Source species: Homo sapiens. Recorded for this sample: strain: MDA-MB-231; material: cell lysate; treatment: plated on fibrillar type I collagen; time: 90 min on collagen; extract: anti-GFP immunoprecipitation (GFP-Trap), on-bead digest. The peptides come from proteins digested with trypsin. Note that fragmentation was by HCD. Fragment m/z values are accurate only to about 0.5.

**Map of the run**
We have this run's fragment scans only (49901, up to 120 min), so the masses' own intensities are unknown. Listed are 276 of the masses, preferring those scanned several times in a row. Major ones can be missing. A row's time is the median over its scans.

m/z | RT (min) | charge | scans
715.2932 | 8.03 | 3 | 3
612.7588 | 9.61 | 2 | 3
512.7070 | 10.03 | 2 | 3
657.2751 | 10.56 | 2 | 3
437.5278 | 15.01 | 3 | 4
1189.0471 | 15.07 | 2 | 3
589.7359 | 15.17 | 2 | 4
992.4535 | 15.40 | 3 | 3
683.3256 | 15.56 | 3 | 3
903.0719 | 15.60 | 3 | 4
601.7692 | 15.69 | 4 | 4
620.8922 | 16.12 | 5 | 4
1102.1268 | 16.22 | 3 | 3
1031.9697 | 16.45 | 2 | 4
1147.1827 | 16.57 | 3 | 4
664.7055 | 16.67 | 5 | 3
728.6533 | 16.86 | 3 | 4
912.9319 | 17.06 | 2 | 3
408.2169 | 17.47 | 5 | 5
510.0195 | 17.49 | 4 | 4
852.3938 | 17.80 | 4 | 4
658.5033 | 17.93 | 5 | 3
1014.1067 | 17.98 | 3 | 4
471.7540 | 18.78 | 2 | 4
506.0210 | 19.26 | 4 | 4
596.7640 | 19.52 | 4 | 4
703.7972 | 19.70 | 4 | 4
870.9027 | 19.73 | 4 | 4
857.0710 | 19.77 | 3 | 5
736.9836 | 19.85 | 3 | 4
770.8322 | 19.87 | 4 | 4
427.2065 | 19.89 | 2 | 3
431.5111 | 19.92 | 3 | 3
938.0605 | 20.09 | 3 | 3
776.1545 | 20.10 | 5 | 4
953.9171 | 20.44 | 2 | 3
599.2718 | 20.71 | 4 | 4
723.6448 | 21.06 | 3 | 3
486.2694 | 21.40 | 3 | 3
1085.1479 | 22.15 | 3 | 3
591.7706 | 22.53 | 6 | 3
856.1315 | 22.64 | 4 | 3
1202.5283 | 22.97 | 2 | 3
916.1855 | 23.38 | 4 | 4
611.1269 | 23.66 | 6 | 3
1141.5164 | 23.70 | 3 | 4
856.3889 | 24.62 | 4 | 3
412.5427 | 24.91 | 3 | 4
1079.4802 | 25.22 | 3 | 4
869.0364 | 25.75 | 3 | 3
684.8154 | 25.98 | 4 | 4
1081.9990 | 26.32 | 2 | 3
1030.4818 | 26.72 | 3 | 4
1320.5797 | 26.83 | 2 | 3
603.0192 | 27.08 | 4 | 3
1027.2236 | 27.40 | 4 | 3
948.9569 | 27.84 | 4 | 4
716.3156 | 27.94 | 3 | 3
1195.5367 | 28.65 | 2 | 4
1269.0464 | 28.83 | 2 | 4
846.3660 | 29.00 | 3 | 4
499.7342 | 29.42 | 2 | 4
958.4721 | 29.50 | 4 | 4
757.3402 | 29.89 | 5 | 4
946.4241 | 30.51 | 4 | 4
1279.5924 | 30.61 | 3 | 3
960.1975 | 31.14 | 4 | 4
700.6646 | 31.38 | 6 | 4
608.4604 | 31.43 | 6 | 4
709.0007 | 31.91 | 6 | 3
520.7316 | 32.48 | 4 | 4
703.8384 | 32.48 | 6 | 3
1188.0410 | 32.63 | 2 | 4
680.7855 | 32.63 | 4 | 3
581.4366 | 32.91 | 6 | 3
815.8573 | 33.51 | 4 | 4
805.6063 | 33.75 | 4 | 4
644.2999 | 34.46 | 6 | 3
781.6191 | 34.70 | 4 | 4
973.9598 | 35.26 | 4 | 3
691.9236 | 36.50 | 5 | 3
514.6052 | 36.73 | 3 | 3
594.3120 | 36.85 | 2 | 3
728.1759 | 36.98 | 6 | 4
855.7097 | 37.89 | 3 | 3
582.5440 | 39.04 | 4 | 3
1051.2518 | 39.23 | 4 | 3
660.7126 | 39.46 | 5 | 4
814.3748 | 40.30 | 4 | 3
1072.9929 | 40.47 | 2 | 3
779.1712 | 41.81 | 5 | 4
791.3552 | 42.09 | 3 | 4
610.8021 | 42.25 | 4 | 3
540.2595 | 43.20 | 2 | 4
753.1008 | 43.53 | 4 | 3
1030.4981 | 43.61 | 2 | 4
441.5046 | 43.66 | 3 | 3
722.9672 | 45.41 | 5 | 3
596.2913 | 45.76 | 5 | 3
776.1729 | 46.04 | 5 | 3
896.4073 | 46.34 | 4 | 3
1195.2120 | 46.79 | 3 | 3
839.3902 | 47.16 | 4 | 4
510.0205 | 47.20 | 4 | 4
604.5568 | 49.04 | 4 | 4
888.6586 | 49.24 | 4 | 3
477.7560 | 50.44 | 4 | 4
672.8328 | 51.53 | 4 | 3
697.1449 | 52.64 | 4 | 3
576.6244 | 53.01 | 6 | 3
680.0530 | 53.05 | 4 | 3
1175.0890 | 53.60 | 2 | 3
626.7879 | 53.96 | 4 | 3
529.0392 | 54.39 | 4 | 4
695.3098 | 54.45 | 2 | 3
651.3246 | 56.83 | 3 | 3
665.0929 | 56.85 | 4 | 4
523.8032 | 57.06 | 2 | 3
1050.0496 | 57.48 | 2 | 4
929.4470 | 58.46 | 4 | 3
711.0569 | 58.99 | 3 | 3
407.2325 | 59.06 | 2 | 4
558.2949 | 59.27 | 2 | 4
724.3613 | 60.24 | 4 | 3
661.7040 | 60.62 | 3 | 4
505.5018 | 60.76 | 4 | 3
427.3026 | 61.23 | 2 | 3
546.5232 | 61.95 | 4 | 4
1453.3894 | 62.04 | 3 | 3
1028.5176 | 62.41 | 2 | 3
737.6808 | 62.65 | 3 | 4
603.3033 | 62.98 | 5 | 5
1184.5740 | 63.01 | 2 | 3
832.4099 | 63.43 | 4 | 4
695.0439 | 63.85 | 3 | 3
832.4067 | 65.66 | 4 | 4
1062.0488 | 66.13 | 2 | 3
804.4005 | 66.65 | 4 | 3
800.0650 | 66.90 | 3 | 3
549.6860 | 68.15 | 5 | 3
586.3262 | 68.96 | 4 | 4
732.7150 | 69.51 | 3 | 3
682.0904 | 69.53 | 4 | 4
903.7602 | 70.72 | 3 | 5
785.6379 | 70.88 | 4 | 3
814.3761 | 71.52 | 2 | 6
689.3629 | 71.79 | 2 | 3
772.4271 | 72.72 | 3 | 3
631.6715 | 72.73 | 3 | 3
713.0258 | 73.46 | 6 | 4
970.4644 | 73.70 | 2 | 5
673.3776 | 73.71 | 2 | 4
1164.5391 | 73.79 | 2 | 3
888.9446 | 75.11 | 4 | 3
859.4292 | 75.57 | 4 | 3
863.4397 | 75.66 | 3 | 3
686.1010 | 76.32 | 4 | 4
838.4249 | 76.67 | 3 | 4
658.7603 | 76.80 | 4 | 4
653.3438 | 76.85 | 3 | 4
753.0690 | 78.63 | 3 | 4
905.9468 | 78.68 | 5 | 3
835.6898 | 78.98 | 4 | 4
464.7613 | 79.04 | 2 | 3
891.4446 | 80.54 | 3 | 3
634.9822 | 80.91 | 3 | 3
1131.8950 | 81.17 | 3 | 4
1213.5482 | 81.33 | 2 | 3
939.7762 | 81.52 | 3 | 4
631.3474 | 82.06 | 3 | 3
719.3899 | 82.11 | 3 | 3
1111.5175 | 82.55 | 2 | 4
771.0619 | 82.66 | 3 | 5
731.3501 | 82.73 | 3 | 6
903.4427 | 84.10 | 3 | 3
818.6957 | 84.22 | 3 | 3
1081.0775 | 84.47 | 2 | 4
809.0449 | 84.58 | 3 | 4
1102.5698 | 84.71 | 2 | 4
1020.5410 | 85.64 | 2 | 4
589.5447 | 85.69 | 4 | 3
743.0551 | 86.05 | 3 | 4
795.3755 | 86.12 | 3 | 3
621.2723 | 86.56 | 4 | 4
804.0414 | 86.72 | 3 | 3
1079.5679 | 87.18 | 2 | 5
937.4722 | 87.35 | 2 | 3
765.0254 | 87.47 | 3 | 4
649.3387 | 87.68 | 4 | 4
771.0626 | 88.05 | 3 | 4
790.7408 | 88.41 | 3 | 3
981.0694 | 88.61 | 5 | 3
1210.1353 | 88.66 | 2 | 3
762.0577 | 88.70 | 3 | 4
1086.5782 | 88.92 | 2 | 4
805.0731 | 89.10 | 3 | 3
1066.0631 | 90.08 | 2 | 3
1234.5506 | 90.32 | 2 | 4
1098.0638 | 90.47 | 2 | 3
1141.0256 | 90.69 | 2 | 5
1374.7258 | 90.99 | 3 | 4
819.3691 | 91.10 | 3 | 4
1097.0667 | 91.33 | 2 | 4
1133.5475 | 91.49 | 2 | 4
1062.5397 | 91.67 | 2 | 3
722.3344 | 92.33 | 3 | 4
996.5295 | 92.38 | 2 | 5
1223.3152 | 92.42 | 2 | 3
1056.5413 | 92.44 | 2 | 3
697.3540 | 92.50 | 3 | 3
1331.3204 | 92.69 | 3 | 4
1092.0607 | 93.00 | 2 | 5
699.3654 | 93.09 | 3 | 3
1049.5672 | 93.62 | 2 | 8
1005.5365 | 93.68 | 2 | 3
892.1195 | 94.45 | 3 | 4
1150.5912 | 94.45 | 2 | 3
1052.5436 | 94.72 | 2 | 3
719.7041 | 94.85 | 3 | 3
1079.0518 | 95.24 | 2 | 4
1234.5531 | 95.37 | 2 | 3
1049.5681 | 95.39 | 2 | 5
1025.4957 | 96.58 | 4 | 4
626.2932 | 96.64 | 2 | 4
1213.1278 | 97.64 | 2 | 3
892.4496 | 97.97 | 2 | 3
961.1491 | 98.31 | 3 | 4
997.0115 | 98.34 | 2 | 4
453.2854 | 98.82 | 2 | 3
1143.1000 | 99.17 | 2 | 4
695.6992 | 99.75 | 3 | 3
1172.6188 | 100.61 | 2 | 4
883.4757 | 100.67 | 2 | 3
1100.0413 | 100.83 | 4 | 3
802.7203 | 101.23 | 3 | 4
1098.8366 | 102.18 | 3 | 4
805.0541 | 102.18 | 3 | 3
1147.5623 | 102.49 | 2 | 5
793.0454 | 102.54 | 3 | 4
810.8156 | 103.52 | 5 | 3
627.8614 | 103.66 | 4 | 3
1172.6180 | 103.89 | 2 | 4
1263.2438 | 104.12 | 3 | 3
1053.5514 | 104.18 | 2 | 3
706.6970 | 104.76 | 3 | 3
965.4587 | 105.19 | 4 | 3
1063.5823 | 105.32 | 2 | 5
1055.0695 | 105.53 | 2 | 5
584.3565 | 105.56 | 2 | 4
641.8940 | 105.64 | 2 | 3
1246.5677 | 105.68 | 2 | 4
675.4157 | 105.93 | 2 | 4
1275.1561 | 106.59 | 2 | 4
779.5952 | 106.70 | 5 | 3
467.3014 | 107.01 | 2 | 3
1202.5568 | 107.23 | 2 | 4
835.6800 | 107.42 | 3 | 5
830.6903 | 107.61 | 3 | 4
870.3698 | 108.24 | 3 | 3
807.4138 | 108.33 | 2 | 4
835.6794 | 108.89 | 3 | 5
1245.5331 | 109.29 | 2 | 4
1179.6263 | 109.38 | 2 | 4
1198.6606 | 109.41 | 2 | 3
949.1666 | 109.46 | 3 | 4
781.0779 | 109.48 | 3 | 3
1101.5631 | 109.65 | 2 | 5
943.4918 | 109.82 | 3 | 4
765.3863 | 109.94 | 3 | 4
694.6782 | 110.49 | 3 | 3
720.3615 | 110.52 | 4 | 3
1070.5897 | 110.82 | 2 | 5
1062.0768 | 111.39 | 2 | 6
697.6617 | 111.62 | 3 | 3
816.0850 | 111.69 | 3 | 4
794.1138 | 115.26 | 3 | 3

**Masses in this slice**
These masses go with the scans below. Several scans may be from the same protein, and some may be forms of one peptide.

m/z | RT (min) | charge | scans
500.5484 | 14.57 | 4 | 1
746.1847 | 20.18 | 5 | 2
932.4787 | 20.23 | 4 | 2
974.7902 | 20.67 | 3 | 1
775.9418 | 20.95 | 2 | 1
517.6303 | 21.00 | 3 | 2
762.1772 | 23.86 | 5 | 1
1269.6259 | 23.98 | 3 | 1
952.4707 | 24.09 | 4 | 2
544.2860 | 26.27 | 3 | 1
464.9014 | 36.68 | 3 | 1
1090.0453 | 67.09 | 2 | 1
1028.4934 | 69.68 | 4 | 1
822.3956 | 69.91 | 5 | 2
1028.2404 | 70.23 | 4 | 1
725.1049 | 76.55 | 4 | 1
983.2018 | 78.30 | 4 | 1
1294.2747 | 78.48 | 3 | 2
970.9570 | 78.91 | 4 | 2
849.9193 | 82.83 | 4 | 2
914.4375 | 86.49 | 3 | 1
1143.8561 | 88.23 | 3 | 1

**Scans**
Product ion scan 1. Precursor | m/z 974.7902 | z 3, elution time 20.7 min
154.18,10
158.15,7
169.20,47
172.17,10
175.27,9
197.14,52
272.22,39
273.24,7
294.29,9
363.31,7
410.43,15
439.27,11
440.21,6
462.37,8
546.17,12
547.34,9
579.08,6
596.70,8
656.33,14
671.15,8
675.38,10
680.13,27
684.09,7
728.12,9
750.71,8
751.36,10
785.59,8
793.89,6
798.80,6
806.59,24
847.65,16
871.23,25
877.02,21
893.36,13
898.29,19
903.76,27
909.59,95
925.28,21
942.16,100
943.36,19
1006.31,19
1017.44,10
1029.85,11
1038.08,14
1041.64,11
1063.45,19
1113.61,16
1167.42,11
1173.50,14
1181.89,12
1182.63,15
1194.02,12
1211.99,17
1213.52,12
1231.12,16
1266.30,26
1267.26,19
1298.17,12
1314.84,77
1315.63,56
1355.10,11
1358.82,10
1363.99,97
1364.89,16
Ion assignments: y1-NH3+ 158.15, a2+ 169.20, y1+ 175.27, b2+ 197.14, y2+ 272.22, b3+ 294.29, a4+ 363.31, y3+ 439.27, b5+ 462.37, b7+ or y12++ 656.33, b16++ 806.59, y7+ 898.29, y26+++ 909.59, precursor-H3PO4+++ 942.16, y19-H2O++ 1017.44, y20-H3PO4++ 1041.64, y22-H2O++ 1173.50, y22++ 1182.63, y12-H3PO4+ 1213.52, y23++ 1231.12, y26-H3PO4++ or y25++ 1314.84, y26++ 1363.99
Likeliest peptide: VPPPAPPSKPKEAEEGPTGASESQDS(ph)PR
Certainty: highly likely, 95%
Runners-up: none
Protein: SH3 and PX domain-containing protein 2A (SH3PXD2A, Q5TCZ1)

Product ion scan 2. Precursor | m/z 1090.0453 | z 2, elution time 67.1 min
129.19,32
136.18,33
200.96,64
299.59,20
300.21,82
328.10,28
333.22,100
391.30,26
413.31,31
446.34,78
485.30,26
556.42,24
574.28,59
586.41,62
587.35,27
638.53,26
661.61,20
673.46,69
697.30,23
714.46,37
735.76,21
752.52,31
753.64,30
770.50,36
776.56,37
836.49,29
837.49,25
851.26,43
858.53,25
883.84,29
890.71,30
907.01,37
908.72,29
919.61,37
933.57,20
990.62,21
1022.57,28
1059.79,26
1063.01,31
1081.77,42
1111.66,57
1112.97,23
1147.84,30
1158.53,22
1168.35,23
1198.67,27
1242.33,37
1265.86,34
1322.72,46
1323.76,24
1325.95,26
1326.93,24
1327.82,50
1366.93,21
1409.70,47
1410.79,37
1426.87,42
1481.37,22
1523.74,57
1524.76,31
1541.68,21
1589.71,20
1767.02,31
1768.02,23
Ion assignments: y1-H2O+ 129.19, imm. Y 136.18, b3+ 300.21, y3+ 333.22, b4+ 413.31, y4+ 446.34, y5-H2O+ 556.42, y5+ 574.28, b6-H2O+ 638.53, y6+ 673.46, b7-H2O+ 752.52, b7+ 770.50, y7+ 836.49, y15++ 883.84, y8+ 1022.57, y10+ 1265.86, y11+ 1322.72, y11+ isotope 1323.76, y12+ 1409.70, y12+ isotope 1410.79, y13+ 1523.74, y13+ isotope 1524.76, y15+ 1767.02, y15+ isotope 1768.02
Likeliest peptide: AEVIDKNSGGWWYVQIGEK
Certainty: almost certain, 99%
Runners-up: none
Protein: SH3 and PX domain-containing protein 2A (SH3PXD2A, Q5TCZ1)

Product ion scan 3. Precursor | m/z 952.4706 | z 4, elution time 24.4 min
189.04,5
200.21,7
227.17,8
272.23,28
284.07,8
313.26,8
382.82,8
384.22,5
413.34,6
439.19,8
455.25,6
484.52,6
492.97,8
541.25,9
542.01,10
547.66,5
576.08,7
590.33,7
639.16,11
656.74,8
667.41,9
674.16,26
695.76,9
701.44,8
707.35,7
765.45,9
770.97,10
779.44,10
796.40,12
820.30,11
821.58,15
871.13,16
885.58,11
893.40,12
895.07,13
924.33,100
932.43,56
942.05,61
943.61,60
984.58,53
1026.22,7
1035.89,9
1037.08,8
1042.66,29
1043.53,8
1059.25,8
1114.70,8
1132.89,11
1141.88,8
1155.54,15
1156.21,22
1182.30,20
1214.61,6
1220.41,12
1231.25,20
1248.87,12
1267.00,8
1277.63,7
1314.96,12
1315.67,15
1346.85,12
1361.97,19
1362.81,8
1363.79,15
Relative to scan 1, this peptide measures about 884.50 Da heavier. Recurring here: that scan's y2+, y3+, y23++ and y26++. Shifted by that mass, divided by the ion's charge: that scan's b5+ to 1346.85 (b13+ here), b16++ to 1248.87 (b24++ here).
Ion assignments: b2+ 189.04, y2+ 272.23, y3+ 439.19, b9++ 492.97, b10++ 541.25, b13++ 674.16, b15++ or b22+++ 770.97, b8+ 885.58, b9+ 984.58, b31+++ 1042.66, b22++ 1155.54, y23-H3PO4++ or y22++ 1182.30, y11+ 1214.61, b23++ 1220.41, y23++ 1231.25, b24++ 1248.87, y24++ 1267.00, y26-H3PO4++ or y25++ 1314.96, b13+ 1346.85, y26++ 1363.79
Likeliest peptide: TSTLTRPKVPPPAPPSKPKEAEEGPTGASESQDS(ph)PR
Certainty: more likely than not, 80%
Runners-up: none
Protein: SH3 and PX domain-containing protein 2A (SH3PXD2A, Q5TCZ1), if the peptide is right

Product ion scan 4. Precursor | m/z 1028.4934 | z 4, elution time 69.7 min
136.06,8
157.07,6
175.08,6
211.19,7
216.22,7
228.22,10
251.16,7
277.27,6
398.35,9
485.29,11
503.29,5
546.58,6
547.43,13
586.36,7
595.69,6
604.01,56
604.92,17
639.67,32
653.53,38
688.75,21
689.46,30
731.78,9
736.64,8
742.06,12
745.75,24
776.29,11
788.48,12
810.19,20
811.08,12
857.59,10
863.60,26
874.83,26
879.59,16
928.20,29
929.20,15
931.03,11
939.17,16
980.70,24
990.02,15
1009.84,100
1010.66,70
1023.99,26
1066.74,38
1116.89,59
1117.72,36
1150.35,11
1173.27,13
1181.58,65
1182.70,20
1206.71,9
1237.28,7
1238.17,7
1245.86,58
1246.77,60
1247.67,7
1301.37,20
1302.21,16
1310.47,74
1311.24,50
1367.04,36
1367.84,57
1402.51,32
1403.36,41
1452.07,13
Ion assignments: imm. Y 136.06, y1-H2O+ 157.07, y1+ 175.08, b2-NH3+ 211.19, b2+ 228.22, b4-H2O+ 485.29, b4+ 503.29, b10++ 546.58, y5+ 547.43, b11++ 604.01, b12++ 653.53, b13++ 688.75, y13++ 742.06, b7+ 788.48, b15++ 810.19, b8-H2O+ 857.59, b17++ 939.17, b18-H2O++ 980.70, y17++ 1009.84, y18++ 1066.74, y19++ 1116.89, y20++ 1181.58, b11+ 1206.71, y21-H2O++ 1237.28, y33+++ or y21++ 1245.86, y22++ 1310.47, y23++ 1367.04, y24++ 1402.51, y25++ 1452.07
Likeliest peptide: ARFKVGESSEDVALEEETIYEN(deam)EGFRPYAEDTLSAR picked at isotope +2
Certainty: about even, 55%
Runners-up: ARFKVGESSEDVALEEETIYENEGFRPYAEDTLSAR picked at isotope +3 [less likely, 30%]
Protein: SH3 and PX domain-containing protein 2A (SH3PXD2A, Q5TCZ1)

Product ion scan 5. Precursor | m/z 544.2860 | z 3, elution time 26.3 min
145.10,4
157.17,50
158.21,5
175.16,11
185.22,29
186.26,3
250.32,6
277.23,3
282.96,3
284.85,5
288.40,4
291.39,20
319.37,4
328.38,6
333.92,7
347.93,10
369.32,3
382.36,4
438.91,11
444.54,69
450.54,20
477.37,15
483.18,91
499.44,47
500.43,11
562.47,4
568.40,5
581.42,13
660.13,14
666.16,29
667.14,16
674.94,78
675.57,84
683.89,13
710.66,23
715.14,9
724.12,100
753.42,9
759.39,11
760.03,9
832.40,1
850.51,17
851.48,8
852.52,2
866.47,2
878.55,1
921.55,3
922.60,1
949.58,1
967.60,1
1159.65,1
Ion assignments: a2+ or y1-H2O+ 157.17, y1+ 175.16, b2+ 185.22, y4++ 250.32, y5-H3PO4++ 284.85, y2+ 288.40, b6++ 319.37, y6-H3PO4++ 328.38, y5++ 333.92, a4+ 382.36, y12-H3PO4+++ or y11+++ 450.54, y12+++ or b9++ 483.18, y4+ 499.44, y4+ isotope 500.43, y10-H3PO4++ 562.47, y5-H3PO4+ 568.40, y5+ 666.16, y5+ isotope 667.14, y11++ 675.57, y13-H3PO4++ 710.66, y12-H2O++ 715.14, y12++ 724.12, y6+ 753.42, y13++ 759.39, y7+ 866.47, b8+ 878.55, y9-H3PO4+ 967.60
Likeliest peptide: IAPQRAQISS(ph)PNLR
Certainty: almost certain, 98%
Runners-up: none
Protein: SH3 and PX domain-containing protein 2A (SH3PXD2A, Q5TCZ1)

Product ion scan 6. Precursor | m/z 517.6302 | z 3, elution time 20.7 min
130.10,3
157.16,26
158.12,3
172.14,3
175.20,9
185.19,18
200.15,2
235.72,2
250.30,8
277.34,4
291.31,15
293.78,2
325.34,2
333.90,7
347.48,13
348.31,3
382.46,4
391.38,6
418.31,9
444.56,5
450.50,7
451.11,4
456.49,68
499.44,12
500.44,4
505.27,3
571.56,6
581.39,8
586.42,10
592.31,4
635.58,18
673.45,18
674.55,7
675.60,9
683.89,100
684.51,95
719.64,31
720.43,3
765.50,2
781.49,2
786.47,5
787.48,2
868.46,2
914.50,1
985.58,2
Compared with scan 5, this peptide measures about 79.97 Da lighter. Shared peaks include that scan's b2+, y1+, y4+ and y4++. Shifted by that mass, divided by the ion's charge: scan 5's y5+ to 586.42, y5++ to 293.78, y6+ to 673.45, y7+ to 786.47, y11++ to 635.58.
Ion assignments: a2+ or y1-H2O+ 157.16, y1+ 175.20, b2+ 185.19, y4++ 250.30, y5++ 293.78, y11-H2O+++ or y11-NH3+++ 418.31, y12+++ 456.49, y4+ 499.44, y4+ isotope 500.44, y10++ 571.56, y5+ 586.42, y11++ 635.58, y6+ 673.45, y6+ isotope 674.55, y12++ 683.89, y13++ 719.64, b7+ 765.50, y7+ 786.47, y7+ isotope 787.48, y8+ 914.50, y9+ 985.58
Likeliest peptide: IAPQRAQISSPNLR
Certainty: almost certain, 99%
Runners-up: none
Protein: SH3 and PX domain-containing protein 2A (SH3PXD2A, Q5TCZ1)

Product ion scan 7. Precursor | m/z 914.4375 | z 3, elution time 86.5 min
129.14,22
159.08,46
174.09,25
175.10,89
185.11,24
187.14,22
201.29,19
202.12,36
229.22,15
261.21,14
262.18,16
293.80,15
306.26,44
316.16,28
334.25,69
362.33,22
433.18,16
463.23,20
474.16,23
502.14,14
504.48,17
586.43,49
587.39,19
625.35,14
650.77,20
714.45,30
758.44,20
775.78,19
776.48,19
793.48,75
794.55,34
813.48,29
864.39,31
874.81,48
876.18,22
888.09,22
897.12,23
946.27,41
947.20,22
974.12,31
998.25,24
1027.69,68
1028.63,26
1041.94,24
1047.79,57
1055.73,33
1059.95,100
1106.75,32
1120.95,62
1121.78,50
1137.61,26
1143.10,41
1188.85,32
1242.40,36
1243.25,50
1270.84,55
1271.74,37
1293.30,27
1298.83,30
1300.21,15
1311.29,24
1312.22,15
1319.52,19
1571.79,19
Ion assignments: y1-H2O+ 129.14, imm. W 159.08, a2+ 174.09, b2-NH3+ 185.11, b2+ 202.12, y2+ 262.18, b4+ 316.16, a5+ 474.16, b5+ 502.14, y5+ 625.35, y14++ 775.78, y7+ 793.48, y7+ isotope 794.55, y8+ 864.39, y17++ 946.27, y18++ 1027.69, y19++ 1120.95, y21++ 1242.40, y22++ 1270.84
Likeliest peptide: NSGGWWYVQIGEKEGWAPASYIDK
Certainty: highly likely, 90%
Runners-up: none
Protein: SH3 and PX domain-containing protein 2A (SH3PXD2A, Q5TCZ1)

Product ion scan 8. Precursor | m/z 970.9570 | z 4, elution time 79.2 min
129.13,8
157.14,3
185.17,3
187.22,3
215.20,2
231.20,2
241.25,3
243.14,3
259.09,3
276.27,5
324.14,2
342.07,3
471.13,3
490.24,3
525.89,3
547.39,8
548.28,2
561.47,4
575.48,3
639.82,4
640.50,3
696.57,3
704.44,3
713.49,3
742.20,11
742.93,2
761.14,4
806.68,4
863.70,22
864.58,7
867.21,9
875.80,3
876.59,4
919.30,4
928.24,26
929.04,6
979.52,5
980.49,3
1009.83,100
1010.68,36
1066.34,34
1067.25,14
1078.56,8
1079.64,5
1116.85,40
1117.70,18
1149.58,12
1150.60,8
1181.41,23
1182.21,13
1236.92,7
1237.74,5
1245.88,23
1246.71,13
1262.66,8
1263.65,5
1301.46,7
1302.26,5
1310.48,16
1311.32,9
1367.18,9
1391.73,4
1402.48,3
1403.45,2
Ion assignments: y1-H2O+ 157.14, b2-NH3+ 259.09, b2+ 276.27, b9++ 490.24, y5+ 547.39, y5+ isotope 548.28, b5+ 561.47, b11++ 575.48, y11++ 639.82, b13++ 696.57, y12++ 713.49, y13++ 742.20, y15++ 863.70, y16++ 928.24, b9+ 979.52, b9+ isotope 980.49, y17++ 1009.83, y18++ 1066.34, y19++ 1116.85, b11+ 1149.58, b11+ isotope 1150.60, y20++ 1181.41, y21++ 1245.88, b12+ 1262.66, b12+ isotope 1263.65, y22++ 1310.48, b13+ 1391.73
Likeliest peptide: FKVGESSEDVALEEETIYENEGFRPYAEDTLSAR
Certainty: almost certain, 99%
Runners-up: none
Protein: SH3 and PX domain-containing protein 2A (SH3PXD2A, Q5TCZ1)

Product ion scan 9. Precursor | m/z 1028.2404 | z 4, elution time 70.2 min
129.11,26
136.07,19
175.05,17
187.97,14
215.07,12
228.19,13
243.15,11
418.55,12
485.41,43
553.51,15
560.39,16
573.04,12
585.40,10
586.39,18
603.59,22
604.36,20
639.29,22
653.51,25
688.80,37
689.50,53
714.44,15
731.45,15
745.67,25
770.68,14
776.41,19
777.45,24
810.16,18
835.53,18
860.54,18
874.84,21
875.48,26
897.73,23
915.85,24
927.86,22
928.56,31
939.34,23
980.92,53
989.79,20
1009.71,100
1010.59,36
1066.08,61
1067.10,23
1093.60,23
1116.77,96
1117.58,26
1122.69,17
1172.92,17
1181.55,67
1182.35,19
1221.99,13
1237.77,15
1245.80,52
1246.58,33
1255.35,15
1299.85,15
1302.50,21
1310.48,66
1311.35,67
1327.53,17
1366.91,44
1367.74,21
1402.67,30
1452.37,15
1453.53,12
Ion assignments: imm. Y 136.07, y1+ 175.05, b2+ 228.19, b5-NH3+ 585.40, b12++ 653.51, b13++ 688.80, b14++ 745.67, b15++ 810.16, b8+ 875.48, y16++ 928.56, b18++ 989.79, y19++ 1116.77, y10+ 1122.69, y20++ 1181.55, b32+++ 1221.99, y33+++ or y21++ 1245.80, y22++ 1310.48, y23++ 1366.91, y24++ 1402.67, y25++ 1452.37
Likeliest peptide: ARFKVGESSEDVALEEETIYEN(deam)EGFRPYAEDTLSAR picked at isotope +1
Certainty: about even, 45%
Runners-up: ARFKVGESSEDVALEEETIYENEGFRPYAEDTLSAR picked at isotope +2 [about even, 45%]
Protein: SH3 and PX domain-containing protein 2A (SH3PXD2A, Q5TCZ1)

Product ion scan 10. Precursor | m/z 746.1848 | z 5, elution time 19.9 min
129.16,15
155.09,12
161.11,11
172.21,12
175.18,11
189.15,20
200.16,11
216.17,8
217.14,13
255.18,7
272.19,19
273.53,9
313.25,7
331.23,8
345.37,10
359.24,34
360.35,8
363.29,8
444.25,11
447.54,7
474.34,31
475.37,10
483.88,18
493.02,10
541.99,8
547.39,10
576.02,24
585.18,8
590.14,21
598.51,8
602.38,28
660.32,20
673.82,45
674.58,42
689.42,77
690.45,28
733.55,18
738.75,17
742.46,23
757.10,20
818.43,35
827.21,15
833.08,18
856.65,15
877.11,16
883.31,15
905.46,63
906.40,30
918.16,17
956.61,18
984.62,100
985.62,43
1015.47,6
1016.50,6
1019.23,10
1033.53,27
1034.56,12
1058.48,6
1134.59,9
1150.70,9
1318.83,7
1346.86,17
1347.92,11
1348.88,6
Ion assignments: a2+ 161.11, y1+ 175.18, b2+ 189.15, y2-NH3+ 255.18, y2+ 272.19, y6++ 345.37, y3+ 359.24, y3+ isotope 360.35, y4+ 474.34, y4+ isotope 475.37, b9++ 493.02, b11++ 590.14, y5+ 602.38, b6+ 660.32, b13++ 673.82, y6+ 689.42, y6+ isotope 690.45, y7+ 818.43, b24+++ 833.08, y8+ 905.46, y8+ isotope 906.40, b18-H2O++ or b27+++ 918.16, a9+ 956.61, b9+ 984.62, b9+ isotope 985.62, y10-H2O+ 1015.47, y10+ 1033.53, y10+ isotope 1034.56, y11+ 1134.59, a13+ 1318.83, b13+ 1346.86
Likeliest peptide: TSTLTRPKVPPPAPPSKPKEAEEGPTGASESQDSPR
Certainty: almost certain, 98%
Runners-up: none
Protein: SH3 and PX domain-containing protein 2A (SH3PXD2A, Q5TCZ1)

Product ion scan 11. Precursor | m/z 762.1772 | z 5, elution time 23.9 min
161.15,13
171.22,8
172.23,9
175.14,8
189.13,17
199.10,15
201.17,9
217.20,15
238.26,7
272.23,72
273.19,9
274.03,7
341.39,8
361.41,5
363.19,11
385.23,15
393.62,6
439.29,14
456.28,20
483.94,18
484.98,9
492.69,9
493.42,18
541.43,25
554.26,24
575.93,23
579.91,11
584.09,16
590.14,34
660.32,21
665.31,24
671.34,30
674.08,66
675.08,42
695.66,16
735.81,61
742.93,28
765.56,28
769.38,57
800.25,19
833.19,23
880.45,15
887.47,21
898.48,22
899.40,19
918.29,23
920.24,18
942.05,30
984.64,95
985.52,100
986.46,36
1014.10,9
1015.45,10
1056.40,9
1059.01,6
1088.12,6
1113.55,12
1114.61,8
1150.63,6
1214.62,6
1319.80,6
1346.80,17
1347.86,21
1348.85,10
Against scan 10, the neutral mass is about 79.96 Da heavier. Recurring here: scan 10's b6+, b9+, b11++, b13+, b13++, b24+++, y1+ and y2+. Shifted by that mass: scan 10's y3+ to 439.29, y4+ to 554.26, y6+ to 769.38, y7+ to 898.48, y8+ to 985.52.
Ion assignments: a2+ 161.15, b2-H2O+ or y3-H3PO4++ 171.22, y1+ 175.14, b2+ 189.13, y2+ 272.23, b4-H2O+ or y6++ 385.23, y3+ 439.29, y4-H3PO4+ 456.28, b10++ 541.43, y4+ 554.26, b11++ 590.14, b6+ 660.32, y5-NH3+ 665.31, y6-H3PO4+ 671.34, b13++ 674.08, precursor-H3PO4^5 742.93, y6+ 769.38, b24+++ 833.19, y7-H2O+ 880.45, y8-H3PO4+ 887.47, y7+ 898.48, b18-H2O++ or b27+++ 918.29, b9+ 984.64, y8+ 985.52, y8+ isotope 986.46, y10-H3PO4+ 1015.45, y9+ 1056.40, y10+ 1113.55, y10+ isotope 1114.61, y11+ 1214.62, b13+ 1346.80, b26++ 1347.86
Likeliest peptide: TSTLTRPKVPPPAPPSKPKEAEEGPTGASESQDS(ph)PR
Certainty: highly likely, 95%
Runners-up: none
Protein: SH3 and PX domain-containing protein 2A (SH3PXD2A, Q5TCZ1)

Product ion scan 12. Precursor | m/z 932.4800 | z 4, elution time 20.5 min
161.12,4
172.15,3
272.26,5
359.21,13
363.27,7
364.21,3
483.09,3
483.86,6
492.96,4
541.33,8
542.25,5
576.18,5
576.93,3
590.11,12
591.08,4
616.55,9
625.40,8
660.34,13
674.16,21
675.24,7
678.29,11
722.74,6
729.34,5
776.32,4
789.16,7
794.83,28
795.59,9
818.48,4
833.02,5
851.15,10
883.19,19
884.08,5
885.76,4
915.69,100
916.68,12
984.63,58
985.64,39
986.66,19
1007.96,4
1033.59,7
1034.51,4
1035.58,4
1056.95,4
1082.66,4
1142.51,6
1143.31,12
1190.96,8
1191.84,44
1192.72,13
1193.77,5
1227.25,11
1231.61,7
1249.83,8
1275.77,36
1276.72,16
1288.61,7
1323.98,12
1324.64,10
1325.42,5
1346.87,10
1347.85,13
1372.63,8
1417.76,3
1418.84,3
The same neutral mass as scan 10, at another charge. Recurring here: that scan's b9++, b11++, b13+, b13++, y2+, y3+, y7+ and y10+.
Ion assignments: a2+ 161.12, y2+ 272.26, y3+ 359.21, b9++ 492.96, b10++ 541.33, b11++ 590.11, y12++ 616.55, b6+ 660.34, b13++ 674.16, y23+++ 794.83, y7+ 818.48, y26+++ 883.19, b9+ 984.63, b9+ isotope 985.64, y10+ 1033.59, y10+ isotope 1034.51, y22++ 1142.51, y23++ 1190.96, y12+ 1231.61, b12+ 1275.77, b12+ isotope 1276.72, y13+ 1288.61, y26++ 1323.98, b13+ 1346.87, b26++ 1347.85, y27++ 1372.63, y14+ 1417.76, y14+ isotope 1418.84
Likeliest peptide: TSTLTRPKVPPPAPPSKPKEAEEGPTGASESQDSPR
Certainty: almost certain, 98%
Runners-up: none
Protein: SH3 and PX domain-containing protein 2A (SH3PXD2A, Q5TCZ1)

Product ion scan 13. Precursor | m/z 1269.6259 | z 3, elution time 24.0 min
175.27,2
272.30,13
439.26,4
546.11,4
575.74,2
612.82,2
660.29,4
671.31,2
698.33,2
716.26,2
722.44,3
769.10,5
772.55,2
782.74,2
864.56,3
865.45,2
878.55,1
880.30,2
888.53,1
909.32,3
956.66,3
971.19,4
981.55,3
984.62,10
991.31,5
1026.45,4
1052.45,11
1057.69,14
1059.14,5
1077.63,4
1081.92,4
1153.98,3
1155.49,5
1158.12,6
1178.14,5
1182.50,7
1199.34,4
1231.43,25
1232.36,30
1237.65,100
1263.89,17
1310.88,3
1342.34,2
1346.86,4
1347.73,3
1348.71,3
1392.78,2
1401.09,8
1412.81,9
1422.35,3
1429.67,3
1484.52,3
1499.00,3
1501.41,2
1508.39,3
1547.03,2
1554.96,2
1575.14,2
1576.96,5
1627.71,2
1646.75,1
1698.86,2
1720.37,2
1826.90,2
Same neutral mass as scan 11, at another charge and at about the same time. Recurring here: that scan's b6+, b9+, b13+, y1+, y2+ and y3+.
Ion assignments: y1+ 175.27, y2+ 272.30, y3+ 439.26, b6+ 660.29, y6-H3PO4+ 671.31, a9+ 956.66, b9+ 984.62, b19++ 991.31, y19++ 1026.45, y23++ 1231.43, precursor-H2O+++ 1263.89, b13+ 1346.86, y17+ 1826.90
Likeliest peptide: TSTLTRPKVPPPAPPSKPKEAEEGPTGASESQDS(ph)PR
Certainty: highly likely, 85%
Runners-up: none
Protein: SH3 and PX domain-containing protein 2A (SH3PXD2A, Q5TCZ1)

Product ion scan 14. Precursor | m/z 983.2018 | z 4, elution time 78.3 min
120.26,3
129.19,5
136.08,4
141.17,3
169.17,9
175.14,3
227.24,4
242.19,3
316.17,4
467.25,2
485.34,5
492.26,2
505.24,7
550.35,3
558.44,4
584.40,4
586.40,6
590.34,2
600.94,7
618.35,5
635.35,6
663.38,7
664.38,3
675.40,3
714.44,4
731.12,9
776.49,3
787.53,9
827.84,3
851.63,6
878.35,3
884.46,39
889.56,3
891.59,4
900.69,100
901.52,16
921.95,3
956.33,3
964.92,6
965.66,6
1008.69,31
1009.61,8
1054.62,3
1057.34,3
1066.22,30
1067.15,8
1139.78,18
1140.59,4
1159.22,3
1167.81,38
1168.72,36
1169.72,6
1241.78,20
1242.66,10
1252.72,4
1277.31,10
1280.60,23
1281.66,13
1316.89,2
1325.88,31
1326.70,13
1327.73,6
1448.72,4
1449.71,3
Ion assignments: imm. F 120.26, imm. Y 136.08, y1+ 175.14, b2+ 242.19, y10++ 558.44, b9++ 584.40, a5+ 635.35, b5+ 663.38, b5+ isotope 664.38, y6+ 675.40, y13++ 731.12, y14++ 787.53, y24+++ 884.46, b7+ 889.56, b15++ or y16++ 900.69, y17++ 964.92, y18++ 1008.69, y19++ or b18++ 1066.22, y20++ 1139.78, y21++ or b9+ 1167.81, y22++ 1241.78, y23++ 1277.31, b10+ 1280.60, b10+ isotope 1281.66, y24++ 1325.88, b12+ 1448.72, b12+ isotope 1449.71
Likeliest peptide: LKYEEPEYDIPAFGFDSEPELSEEPVEDRASGER
Certainty: almost certain, 99%
Runners-up: none
Protein: SH3 and PX domain-containing protein 2A (SH3PXD2A, Q5TCZ1)

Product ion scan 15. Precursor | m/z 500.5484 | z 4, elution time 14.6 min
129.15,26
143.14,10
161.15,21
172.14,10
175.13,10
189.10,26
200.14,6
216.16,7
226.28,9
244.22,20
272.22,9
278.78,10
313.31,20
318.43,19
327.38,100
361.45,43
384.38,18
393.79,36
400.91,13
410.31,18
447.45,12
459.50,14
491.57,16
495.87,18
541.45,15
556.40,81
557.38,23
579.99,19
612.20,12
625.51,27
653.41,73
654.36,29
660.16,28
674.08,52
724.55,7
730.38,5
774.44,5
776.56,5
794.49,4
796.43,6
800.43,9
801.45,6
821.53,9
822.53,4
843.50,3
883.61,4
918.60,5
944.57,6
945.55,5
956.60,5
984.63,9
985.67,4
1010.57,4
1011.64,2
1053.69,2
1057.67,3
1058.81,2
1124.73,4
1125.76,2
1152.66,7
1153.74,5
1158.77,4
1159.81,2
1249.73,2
Against scan 10, this peptide measures about 1727.72 Da lighter. Recurring here: scan 10's b2+, b9+ and b13++.
Ion assignments: y1-H2O+ 129.15, a2+ 161.15, b2+ 189.10, y2-H2O+ 226.28, y2+ 244.22, b3-H2O+ 272.22, y5++ 278.78, y6++ 327.38, b10+++ 361.45, b11+++ 393.79, y13+++ 447.45, y4+ or y9++ 459.50, b10++ 541.45, y5+ 556.40, y5+ isotope 557.38, y6+ 653.41, y6+ isotope 654.36, b13++ 674.08, y7+ 724.55, y8+ 821.53, y8+ isotope 822.53, y9+ 918.60, b9+ 984.63, b9+ isotope 985.67
Likeliest peptide: TSTLTRPKVPPPAPPSKPK
Certainty: almost certain, 99%
Runners-up: none
Protein: SH3 and PX domain-containing protein 2A (SH3PXD2A, Q5TCZ1)

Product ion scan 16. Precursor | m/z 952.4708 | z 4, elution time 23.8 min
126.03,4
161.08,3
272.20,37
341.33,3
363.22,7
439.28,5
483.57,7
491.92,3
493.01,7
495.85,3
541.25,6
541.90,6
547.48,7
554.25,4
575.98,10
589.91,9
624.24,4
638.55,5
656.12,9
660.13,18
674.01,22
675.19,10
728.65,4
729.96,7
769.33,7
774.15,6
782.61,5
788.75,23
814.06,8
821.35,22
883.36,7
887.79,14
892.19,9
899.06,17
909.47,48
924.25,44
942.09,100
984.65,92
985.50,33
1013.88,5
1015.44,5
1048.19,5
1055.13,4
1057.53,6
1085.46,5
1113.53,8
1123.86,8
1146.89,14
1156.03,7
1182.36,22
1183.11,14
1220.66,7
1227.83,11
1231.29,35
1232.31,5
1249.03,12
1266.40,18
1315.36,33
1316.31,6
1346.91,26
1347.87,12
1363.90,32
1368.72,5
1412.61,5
Same neutral mass as scan 13, at another charge and at about the same time. Shared peaks include that scan's b9+, b13+, y2+, y3+ and y23++.
Ion assignments: a2+ 161.08, y2+ 272.20, y3-H3PO4+ 341.33, y3+ 439.28, y4+ 554.25, b11++ 589.91, b12++ 638.55, b13++ 674.01, y6+ 769.33, y22+++ or y23-H3PO4+++ 788.75, y15++ or b23+++ 814.06, y23+++ 821.35, b26+++ 899.06, y26+++ or y27-H3PO4+++ 909.47, y27+++ 942.09, b9+ 984.65, y10-H3PO4+ 1015.44, y10+ 1113.53, b22-H2O++ or b34-H3PO4+++ 1146.89, b22++ 1156.03, y23-H3PO4++ or y22++ 1182.36, y23++ 1231.29, b24++ 1249.03, y25-H3PO4++ or y24++ 1266.40, y25++ 1315.36, b13+ 1346.91, y26++ 1363.90, y13+ 1368.72
Likeliest peptide: TSTLTRPKVPPPAPPSKPKEAEEGPTGASESQDS(ph)PR
Certainty: highly likely, 95%
Runners-up: none
Protein: SH3 and PX domain-containing protein 2A (SH3PXD2A, Q5TCZ1)

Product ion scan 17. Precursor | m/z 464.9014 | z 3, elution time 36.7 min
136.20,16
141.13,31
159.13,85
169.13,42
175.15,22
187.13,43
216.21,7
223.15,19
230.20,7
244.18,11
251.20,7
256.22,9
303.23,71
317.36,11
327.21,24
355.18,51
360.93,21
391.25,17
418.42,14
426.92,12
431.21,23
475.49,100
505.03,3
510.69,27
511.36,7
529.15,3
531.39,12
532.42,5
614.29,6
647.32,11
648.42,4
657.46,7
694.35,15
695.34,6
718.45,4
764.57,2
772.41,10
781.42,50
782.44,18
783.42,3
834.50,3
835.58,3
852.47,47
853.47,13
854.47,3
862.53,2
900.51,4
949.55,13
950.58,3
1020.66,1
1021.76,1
Ion assignments: imm. Y 136.20, imm. W 159.13, b2-H2O+ 169.13, y1+ 175.15, b2+ 187.13, y2+ 303.23, y8+++ 317.36, b3-H2O+ 355.18, y6++ 391.25, y7++ 426.92, y8++ 475.49, y9++ 510.69, y4+ 531.39, y4+ isotope 532.42, y5+ 694.35, y5+ isotope 695.34, y6+ 781.42, y6+ isotope 782.44, y7-H2O+ 834.50, y7+ 852.47, y7+ isotope 853.47, b8+ 862.53, y8+ 949.55, y8+ isotope 950.58, y9+ 1020.66
Likeliest peptide: EGWAPASYIDKR
Certainty: almost certain, 99%
Runners-up: none
Protein: SH3 and PX domain-containing protein 2A (SH3PXD2A, Q5TCZ1)

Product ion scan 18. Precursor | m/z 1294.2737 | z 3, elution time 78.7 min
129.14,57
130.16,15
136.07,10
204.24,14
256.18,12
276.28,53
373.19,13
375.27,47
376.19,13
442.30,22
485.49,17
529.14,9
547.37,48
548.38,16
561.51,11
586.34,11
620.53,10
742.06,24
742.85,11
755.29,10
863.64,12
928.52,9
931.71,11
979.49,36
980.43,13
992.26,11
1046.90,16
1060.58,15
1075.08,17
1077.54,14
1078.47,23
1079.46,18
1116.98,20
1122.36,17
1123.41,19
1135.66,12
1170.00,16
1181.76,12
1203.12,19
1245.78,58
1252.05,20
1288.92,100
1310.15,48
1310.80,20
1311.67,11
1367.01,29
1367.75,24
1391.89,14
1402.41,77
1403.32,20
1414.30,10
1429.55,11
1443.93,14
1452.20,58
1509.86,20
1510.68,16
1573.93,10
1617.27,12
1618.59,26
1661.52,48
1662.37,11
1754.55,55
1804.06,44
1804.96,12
The same neutral mass as scan 8, in a different charge state and at about the same time. The peaks in common include scan 8's b2+, b9+, y5+, y13++, y15++, y19++, y21++ and y22++.
Ion assignments: imm. Y 136.07, b2+ 276.28, b3+ 375.27, b3+ isotope 376.19, y5+ 547.37, y5+ isotope 548.38, y13++ 742.06, y15++ 863.64, b9+ 979.49, b9+ isotope 980.43, b10-H2O+ 1060.58, b10+ or b19++ 1078.47, y19++ 1116.98, b20++ 1135.66, y21++ 1245.78, y22++ 1310.15, y23++ 1367.01, y24++ 1402.41, y27++ 1573.93, y28++ 1617.27
Likeliest peptide: FKVGESSEDVALEEETIYENEGFRPYAEDTLSAR
Certainty: almost certain, 99%
Runners-up: none
Protein: SH3 and PX domain-containing protein 2A (SH3PXD2A, Q5TCZ1)

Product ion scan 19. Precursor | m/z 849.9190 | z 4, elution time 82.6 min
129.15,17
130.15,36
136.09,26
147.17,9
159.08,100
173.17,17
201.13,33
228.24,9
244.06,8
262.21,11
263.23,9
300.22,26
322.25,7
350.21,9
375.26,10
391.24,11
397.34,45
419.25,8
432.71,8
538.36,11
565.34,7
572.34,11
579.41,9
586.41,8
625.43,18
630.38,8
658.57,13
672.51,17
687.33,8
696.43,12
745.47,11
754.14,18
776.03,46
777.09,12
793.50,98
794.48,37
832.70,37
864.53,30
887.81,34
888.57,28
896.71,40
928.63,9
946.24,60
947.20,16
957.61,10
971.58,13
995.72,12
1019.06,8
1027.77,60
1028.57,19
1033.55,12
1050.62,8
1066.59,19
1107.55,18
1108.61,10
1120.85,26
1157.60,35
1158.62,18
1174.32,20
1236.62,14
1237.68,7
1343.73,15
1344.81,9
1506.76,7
Compared with scan 7, this peptide measures about 655.36 Da heavier. Recurring here: that scan's y2+, y5+, y7+, y8+, y14++, y17++, y18++ and y19++. Shifted by that mass: that scan's b4+ to 971.58 (b10+ here), b5+ to 1157.60 (b11+ here).
Ion assignments: y1-H2O+ 129.15, y1-NH3+ 130.15, imm. Y 136.09, y1+ 147.17, imm. W 159.08, a2+ 173.17, b2+ 201.13, y2+ 262.21, b3+ 300.22, y3+ 375.26, y7++ 397.34, y8++ 432.71, y4+ 538.36, b11++ 579.41, y5+ 625.43, b12++ 672.51, y6+ 696.43, b13++ 754.14, y14++ 776.03, y7+ 793.50, y7+ isotope 794.48, y15++ 832.70, y8+ 864.53, y16++ 896.71, y17++ 946.24, b10+ 971.58, y26+++ 995.72, y18++ 1027.77, y9-NH3+ or y27+++ 1033.55, y9+ 1050.62, y28+++ 1066.59, y10+ 1107.55, y10+ isotope 1108.61, y19++ 1120.85, b11+ 1157.60, b11+ isotope 1158.62, b21++ 1174.32, y11+ 1236.62, y11+ isotope 1237.68, b12+ 1343.73, b12+ isotope 1344.81, b13+ 1506.76
Likeliest peptide: AEVIDKNSGGWWYVQIGEKEGWAPASYIDK
Certainty: almost certain, 99%
Runners-up: none
Protein: SH3 and PX domain-containing protein 2A (SH3PXD2A, Q5TCZ1)

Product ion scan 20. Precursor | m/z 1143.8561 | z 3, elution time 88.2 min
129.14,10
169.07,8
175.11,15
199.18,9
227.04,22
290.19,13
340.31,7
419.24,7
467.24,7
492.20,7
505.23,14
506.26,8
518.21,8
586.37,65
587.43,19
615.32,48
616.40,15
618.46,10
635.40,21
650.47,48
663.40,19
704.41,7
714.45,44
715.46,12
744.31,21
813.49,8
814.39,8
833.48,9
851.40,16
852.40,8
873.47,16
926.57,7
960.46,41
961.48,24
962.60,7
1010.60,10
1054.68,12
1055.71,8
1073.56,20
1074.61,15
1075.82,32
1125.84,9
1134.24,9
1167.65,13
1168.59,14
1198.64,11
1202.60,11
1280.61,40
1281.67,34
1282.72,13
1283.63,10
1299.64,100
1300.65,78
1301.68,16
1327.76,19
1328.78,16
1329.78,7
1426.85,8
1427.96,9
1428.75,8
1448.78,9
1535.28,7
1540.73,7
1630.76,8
Relative to scan 14, this peptide measures about 500.23 Da lighter. Shared peaks include that scan's b5+, b10+ and y1+. Shifted by that mass, divided by the ion's charge: that scan's y24++ to 1075.82 (y19++ here).
Ion assignments: y1+ 175.11, y2+ 290.19, y3+ 419.24, y4+ 518.21, y5+ 615.32, y5+ isotope 616.40, a5+ 635.40, y11++ 650.47, b5+ 663.40, y6+ 744.31, y7+ 873.47, y8+ 960.46, y8+ isotope 961.48, y9+ 1073.56, y9+ isotope 1074.61, y19++ 1075.82, b9+ 1167.65, y10+ 1202.60, b10+ 1280.61, b10+ isotope 1281.67, y11+ 1299.64, y11+ isotope 1300.65, y25++ or b12+ 1448.78, y14+ 1630.76
Likeliest peptide: LKYEEPEYDIPAFGFDSEPELSEEPVEDR
Certainty: almost certain, 99%
Runners-up: none
Protein: SH3 and PX domain-containing protein 2A (SH3PXD2A, Q5TCZ1)

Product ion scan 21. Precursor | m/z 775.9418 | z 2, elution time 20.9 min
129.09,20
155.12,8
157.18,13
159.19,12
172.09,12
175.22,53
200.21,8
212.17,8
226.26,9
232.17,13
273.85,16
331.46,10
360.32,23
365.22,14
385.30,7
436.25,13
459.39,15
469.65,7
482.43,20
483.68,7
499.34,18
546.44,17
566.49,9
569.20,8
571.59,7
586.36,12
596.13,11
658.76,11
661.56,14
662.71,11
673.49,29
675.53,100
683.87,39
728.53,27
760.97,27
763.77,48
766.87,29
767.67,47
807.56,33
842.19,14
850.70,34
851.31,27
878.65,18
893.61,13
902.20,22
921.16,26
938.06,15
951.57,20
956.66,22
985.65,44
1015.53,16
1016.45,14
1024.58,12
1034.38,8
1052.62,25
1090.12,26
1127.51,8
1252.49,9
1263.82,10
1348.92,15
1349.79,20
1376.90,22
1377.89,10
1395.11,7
The same neutral mass as scan 6, at another charge and at about the same time. Recurring here: scan 6's y1+, y4+, y5+, y6+, y9+, y10++ and y12++.
Ion assignments: a2+ or y1-H2O+ 157.18, y1+ 175.22, y3-NH3+ 385.30, y4-NH3+ 482.43, y4+ 499.34, b5+ 566.49, y10++ 571.59, y5+ 586.36, y6+ 673.49, y12++ 683.87, precursor-H2O++ 766.87, b8+ 878.65, y9+ 985.65, b10+ 1052.62, b12+ 1263.82, y12-NH3+ 1349.79, b13+ 1376.90, b13+ isotope 1377.89
Likeliest peptide: IAPQRAQISSPNLR
Certainty: almost certain, 99%
Runners-up: none
Protein: SH3 and PX domain-containing protein 2A (SH3PXD2A, Q5TCZ1)

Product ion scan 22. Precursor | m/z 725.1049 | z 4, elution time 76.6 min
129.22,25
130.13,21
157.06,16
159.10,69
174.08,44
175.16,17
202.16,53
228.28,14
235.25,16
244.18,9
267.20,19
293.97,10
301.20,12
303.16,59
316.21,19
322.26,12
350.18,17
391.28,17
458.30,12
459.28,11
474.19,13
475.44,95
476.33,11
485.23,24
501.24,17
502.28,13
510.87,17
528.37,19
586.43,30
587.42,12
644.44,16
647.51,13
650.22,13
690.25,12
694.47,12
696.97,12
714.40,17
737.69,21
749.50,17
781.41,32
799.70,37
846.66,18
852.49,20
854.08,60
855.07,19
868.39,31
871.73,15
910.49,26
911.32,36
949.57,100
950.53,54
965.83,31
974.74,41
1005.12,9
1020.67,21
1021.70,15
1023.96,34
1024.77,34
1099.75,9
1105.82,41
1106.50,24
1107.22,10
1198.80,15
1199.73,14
Relative to scan 7, this peptide measures about 156.10 Da heavier. The peaks in common include scan 7's b2+ and b4+. Shifted by that mass, divided by the ion's charge: scan 7's y5+ to 781.41 (y6+ here), y7+ to 949.57 (y8+ here), y8+ to 1020.67 (y9+ here), y14++ to 854.08 (y15++ here), y18++ to 1105.82 (y19++ here).
Ion assignments: imm. W 159.10, a2+ 174.08, b2+ 202.16, y2+ 303.16, b4+ 316.21, y6++ 391.28, y8++ 475.44, b5-NH3+ 485.23, y9++ 510.87, y17+++ 650.22, y5+ 694.47, y12++ 696.97, y19+++ 737.69, y6+ 781.41, y20+++ 799.70, b15++ 846.66, y7+ 852.49, y15++ 854.08, y16++ 910.49, y8+ 949.57, y17++ 974.74, y9+ 1020.67, y9+ isotope 1021.70, y18++ or b18++ 1023.96, y19++ 1105.82, y20++ 1198.80
Likeliest peptide: NSGGWWYVQIGEKEGWAPASYIDKR
Certainty: almost certain, 99%
Runners-up: none
Protein: SH3 and PX domain-containing protein 2A (SH3PXD2A, Q5TCZ1)

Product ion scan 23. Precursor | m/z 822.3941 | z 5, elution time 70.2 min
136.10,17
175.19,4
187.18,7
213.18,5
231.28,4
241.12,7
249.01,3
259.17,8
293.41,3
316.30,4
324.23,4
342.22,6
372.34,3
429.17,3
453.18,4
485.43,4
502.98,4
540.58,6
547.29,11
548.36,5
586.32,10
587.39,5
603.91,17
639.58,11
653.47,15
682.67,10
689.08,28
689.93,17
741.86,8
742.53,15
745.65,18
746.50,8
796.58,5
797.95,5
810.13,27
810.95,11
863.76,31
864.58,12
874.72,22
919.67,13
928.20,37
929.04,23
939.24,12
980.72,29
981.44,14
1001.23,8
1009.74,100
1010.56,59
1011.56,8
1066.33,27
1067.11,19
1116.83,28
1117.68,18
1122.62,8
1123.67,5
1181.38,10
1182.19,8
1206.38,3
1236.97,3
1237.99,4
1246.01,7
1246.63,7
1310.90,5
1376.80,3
Relative to scan 18, the neutral mass is about 227.13 Da heavier. Recurring here: that scan's y5+, y13++, y15++ and y19++. Moved by the same mass: scan 18's b9+ to 1206.38 (b11+ here).
Ion assignments: imm. Y 136.10, y1+ 175.19, y3-NH3+ 316.30, b4-H2O+ 485.43, y5+ 547.29, y5+ isotope 548.36, b11++ 603.91, b12++ 653.47, b13++ 689.08, y13++ 741.86, b14++ 745.65, b15++ 810.13, y15++ 863.76, b16++ 874.72, y16++ 928.20, b17++ 939.24, b18-H2O++ 980.72, y17++ 1009.74, y18++ 1066.33, y19++ 1116.83, y10+ 1122.62, y10+ isotope 1123.67, y20++ 1181.38, b11+ 1206.38, b13+ 1376.80
Likeliest peptide: ARFKVGESSEDVALEEETIYENEGFRPYAEDTLSAR
Certainty: highly likely, 90%
Runners-up: none
Protein: SH3 and PX domain-containing protein 2A (SH3PXD2A, Q5TCZ1)

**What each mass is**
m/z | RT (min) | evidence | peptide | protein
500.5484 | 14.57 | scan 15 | TSTLTRPKVPPPAPPSKPK | SH3PXD2A
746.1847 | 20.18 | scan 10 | TSTLTRPKVPPPAPPSKPKEAEEGPTGASESQDSPR | SH3PXD2A
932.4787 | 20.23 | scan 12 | TSTLTRPKVPPPAPPSKPKEAEEGPTGASESQDSPR | SH3PXD2A
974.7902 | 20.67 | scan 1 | VPPPAPPSKPKEAEEGPTGASESQDS(ph)PR | SH3PXD2A
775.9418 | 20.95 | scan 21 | IAPQRAQISSPNLR | SH3PXD2A
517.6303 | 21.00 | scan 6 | IAPQRAQISSPNLR | SH3PXD2A
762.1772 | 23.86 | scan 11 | TSTLTRPKVPPPAPPSKPKEAEEGPTGASESQDS(ph)PR | SH3PXD2A
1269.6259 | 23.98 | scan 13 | TSTLTRPKVPPPAPPSKPKEAEEGPTGASESQDS(ph)PR | SH3PXD2A
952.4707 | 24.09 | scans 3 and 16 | TSTLTRPKVPPPAPPSKPKEAEEGPTGASESQDS(ph)PR | SH3PXD2A
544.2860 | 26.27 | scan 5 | IAPQRAQISS(ph)PNLR | SH3PXD2A
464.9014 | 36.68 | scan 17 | EGWAPASYIDKR | SH3PXD2A
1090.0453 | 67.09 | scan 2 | AEVIDKNSGGWWYVQIGEK | SH3PXD2A
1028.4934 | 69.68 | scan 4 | ARFKVGESSEDVALEEETIYEN(deam)EGFRPYAEDTLSAR picked at isotope +2 (uncertain) | SH3PXD2A
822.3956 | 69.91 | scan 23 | ARFKVGESSEDVALEEETIYENEGFRPYAEDTLSAR | SH3PXD2A
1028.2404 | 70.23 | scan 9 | ARFKVGESSEDVALEEETIYEN(deam)EGFRPYAEDTLSAR picked at isotope +1 (uncertain) | SH3PXD2A
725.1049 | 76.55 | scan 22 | NSGGWWYVQIGEKEGWAPASYIDKR | SH3PXD2A
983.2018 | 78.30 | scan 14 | LKYEEPEYDIPAFGFDSEPELSEEPVEDRASGER | SH3PXD2A
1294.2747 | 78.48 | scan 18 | FKVGESSEDVALEEETIYENEGFRPYAEDTLSAR | SH3PXD2A
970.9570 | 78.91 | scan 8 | FKVGESSEDVALEEETIYENEGFRPYAEDTLSAR | SH3PXD2A
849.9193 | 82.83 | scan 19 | AEVIDKNSGGWWYVQIGEKEGWAPASYIDK | SH3PXD2A
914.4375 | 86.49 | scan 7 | NSGGWWYVQIGEKEGWAPASYIDK | SH3PXD2A
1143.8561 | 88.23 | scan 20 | LKYEEPEYDIPAFGFDSEPELSEEPVEDR | SH3PXD2A

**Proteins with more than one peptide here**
- Scans 1, 2, 4, 5, 6, 7, 8, 9, 10, 11, 12, 13, 14, 15, 16, 17, 18, 19, 20, 21, 22 and 23: 13 peptides of SH3 and PX domain-containing protein 2A (SH3PXD2A, Q5TCZ1). These scans cover residues 412-425, 475-505, 514-549, 551-584 and 601-636 of its 1133 residues. Scan 3 may belong here too.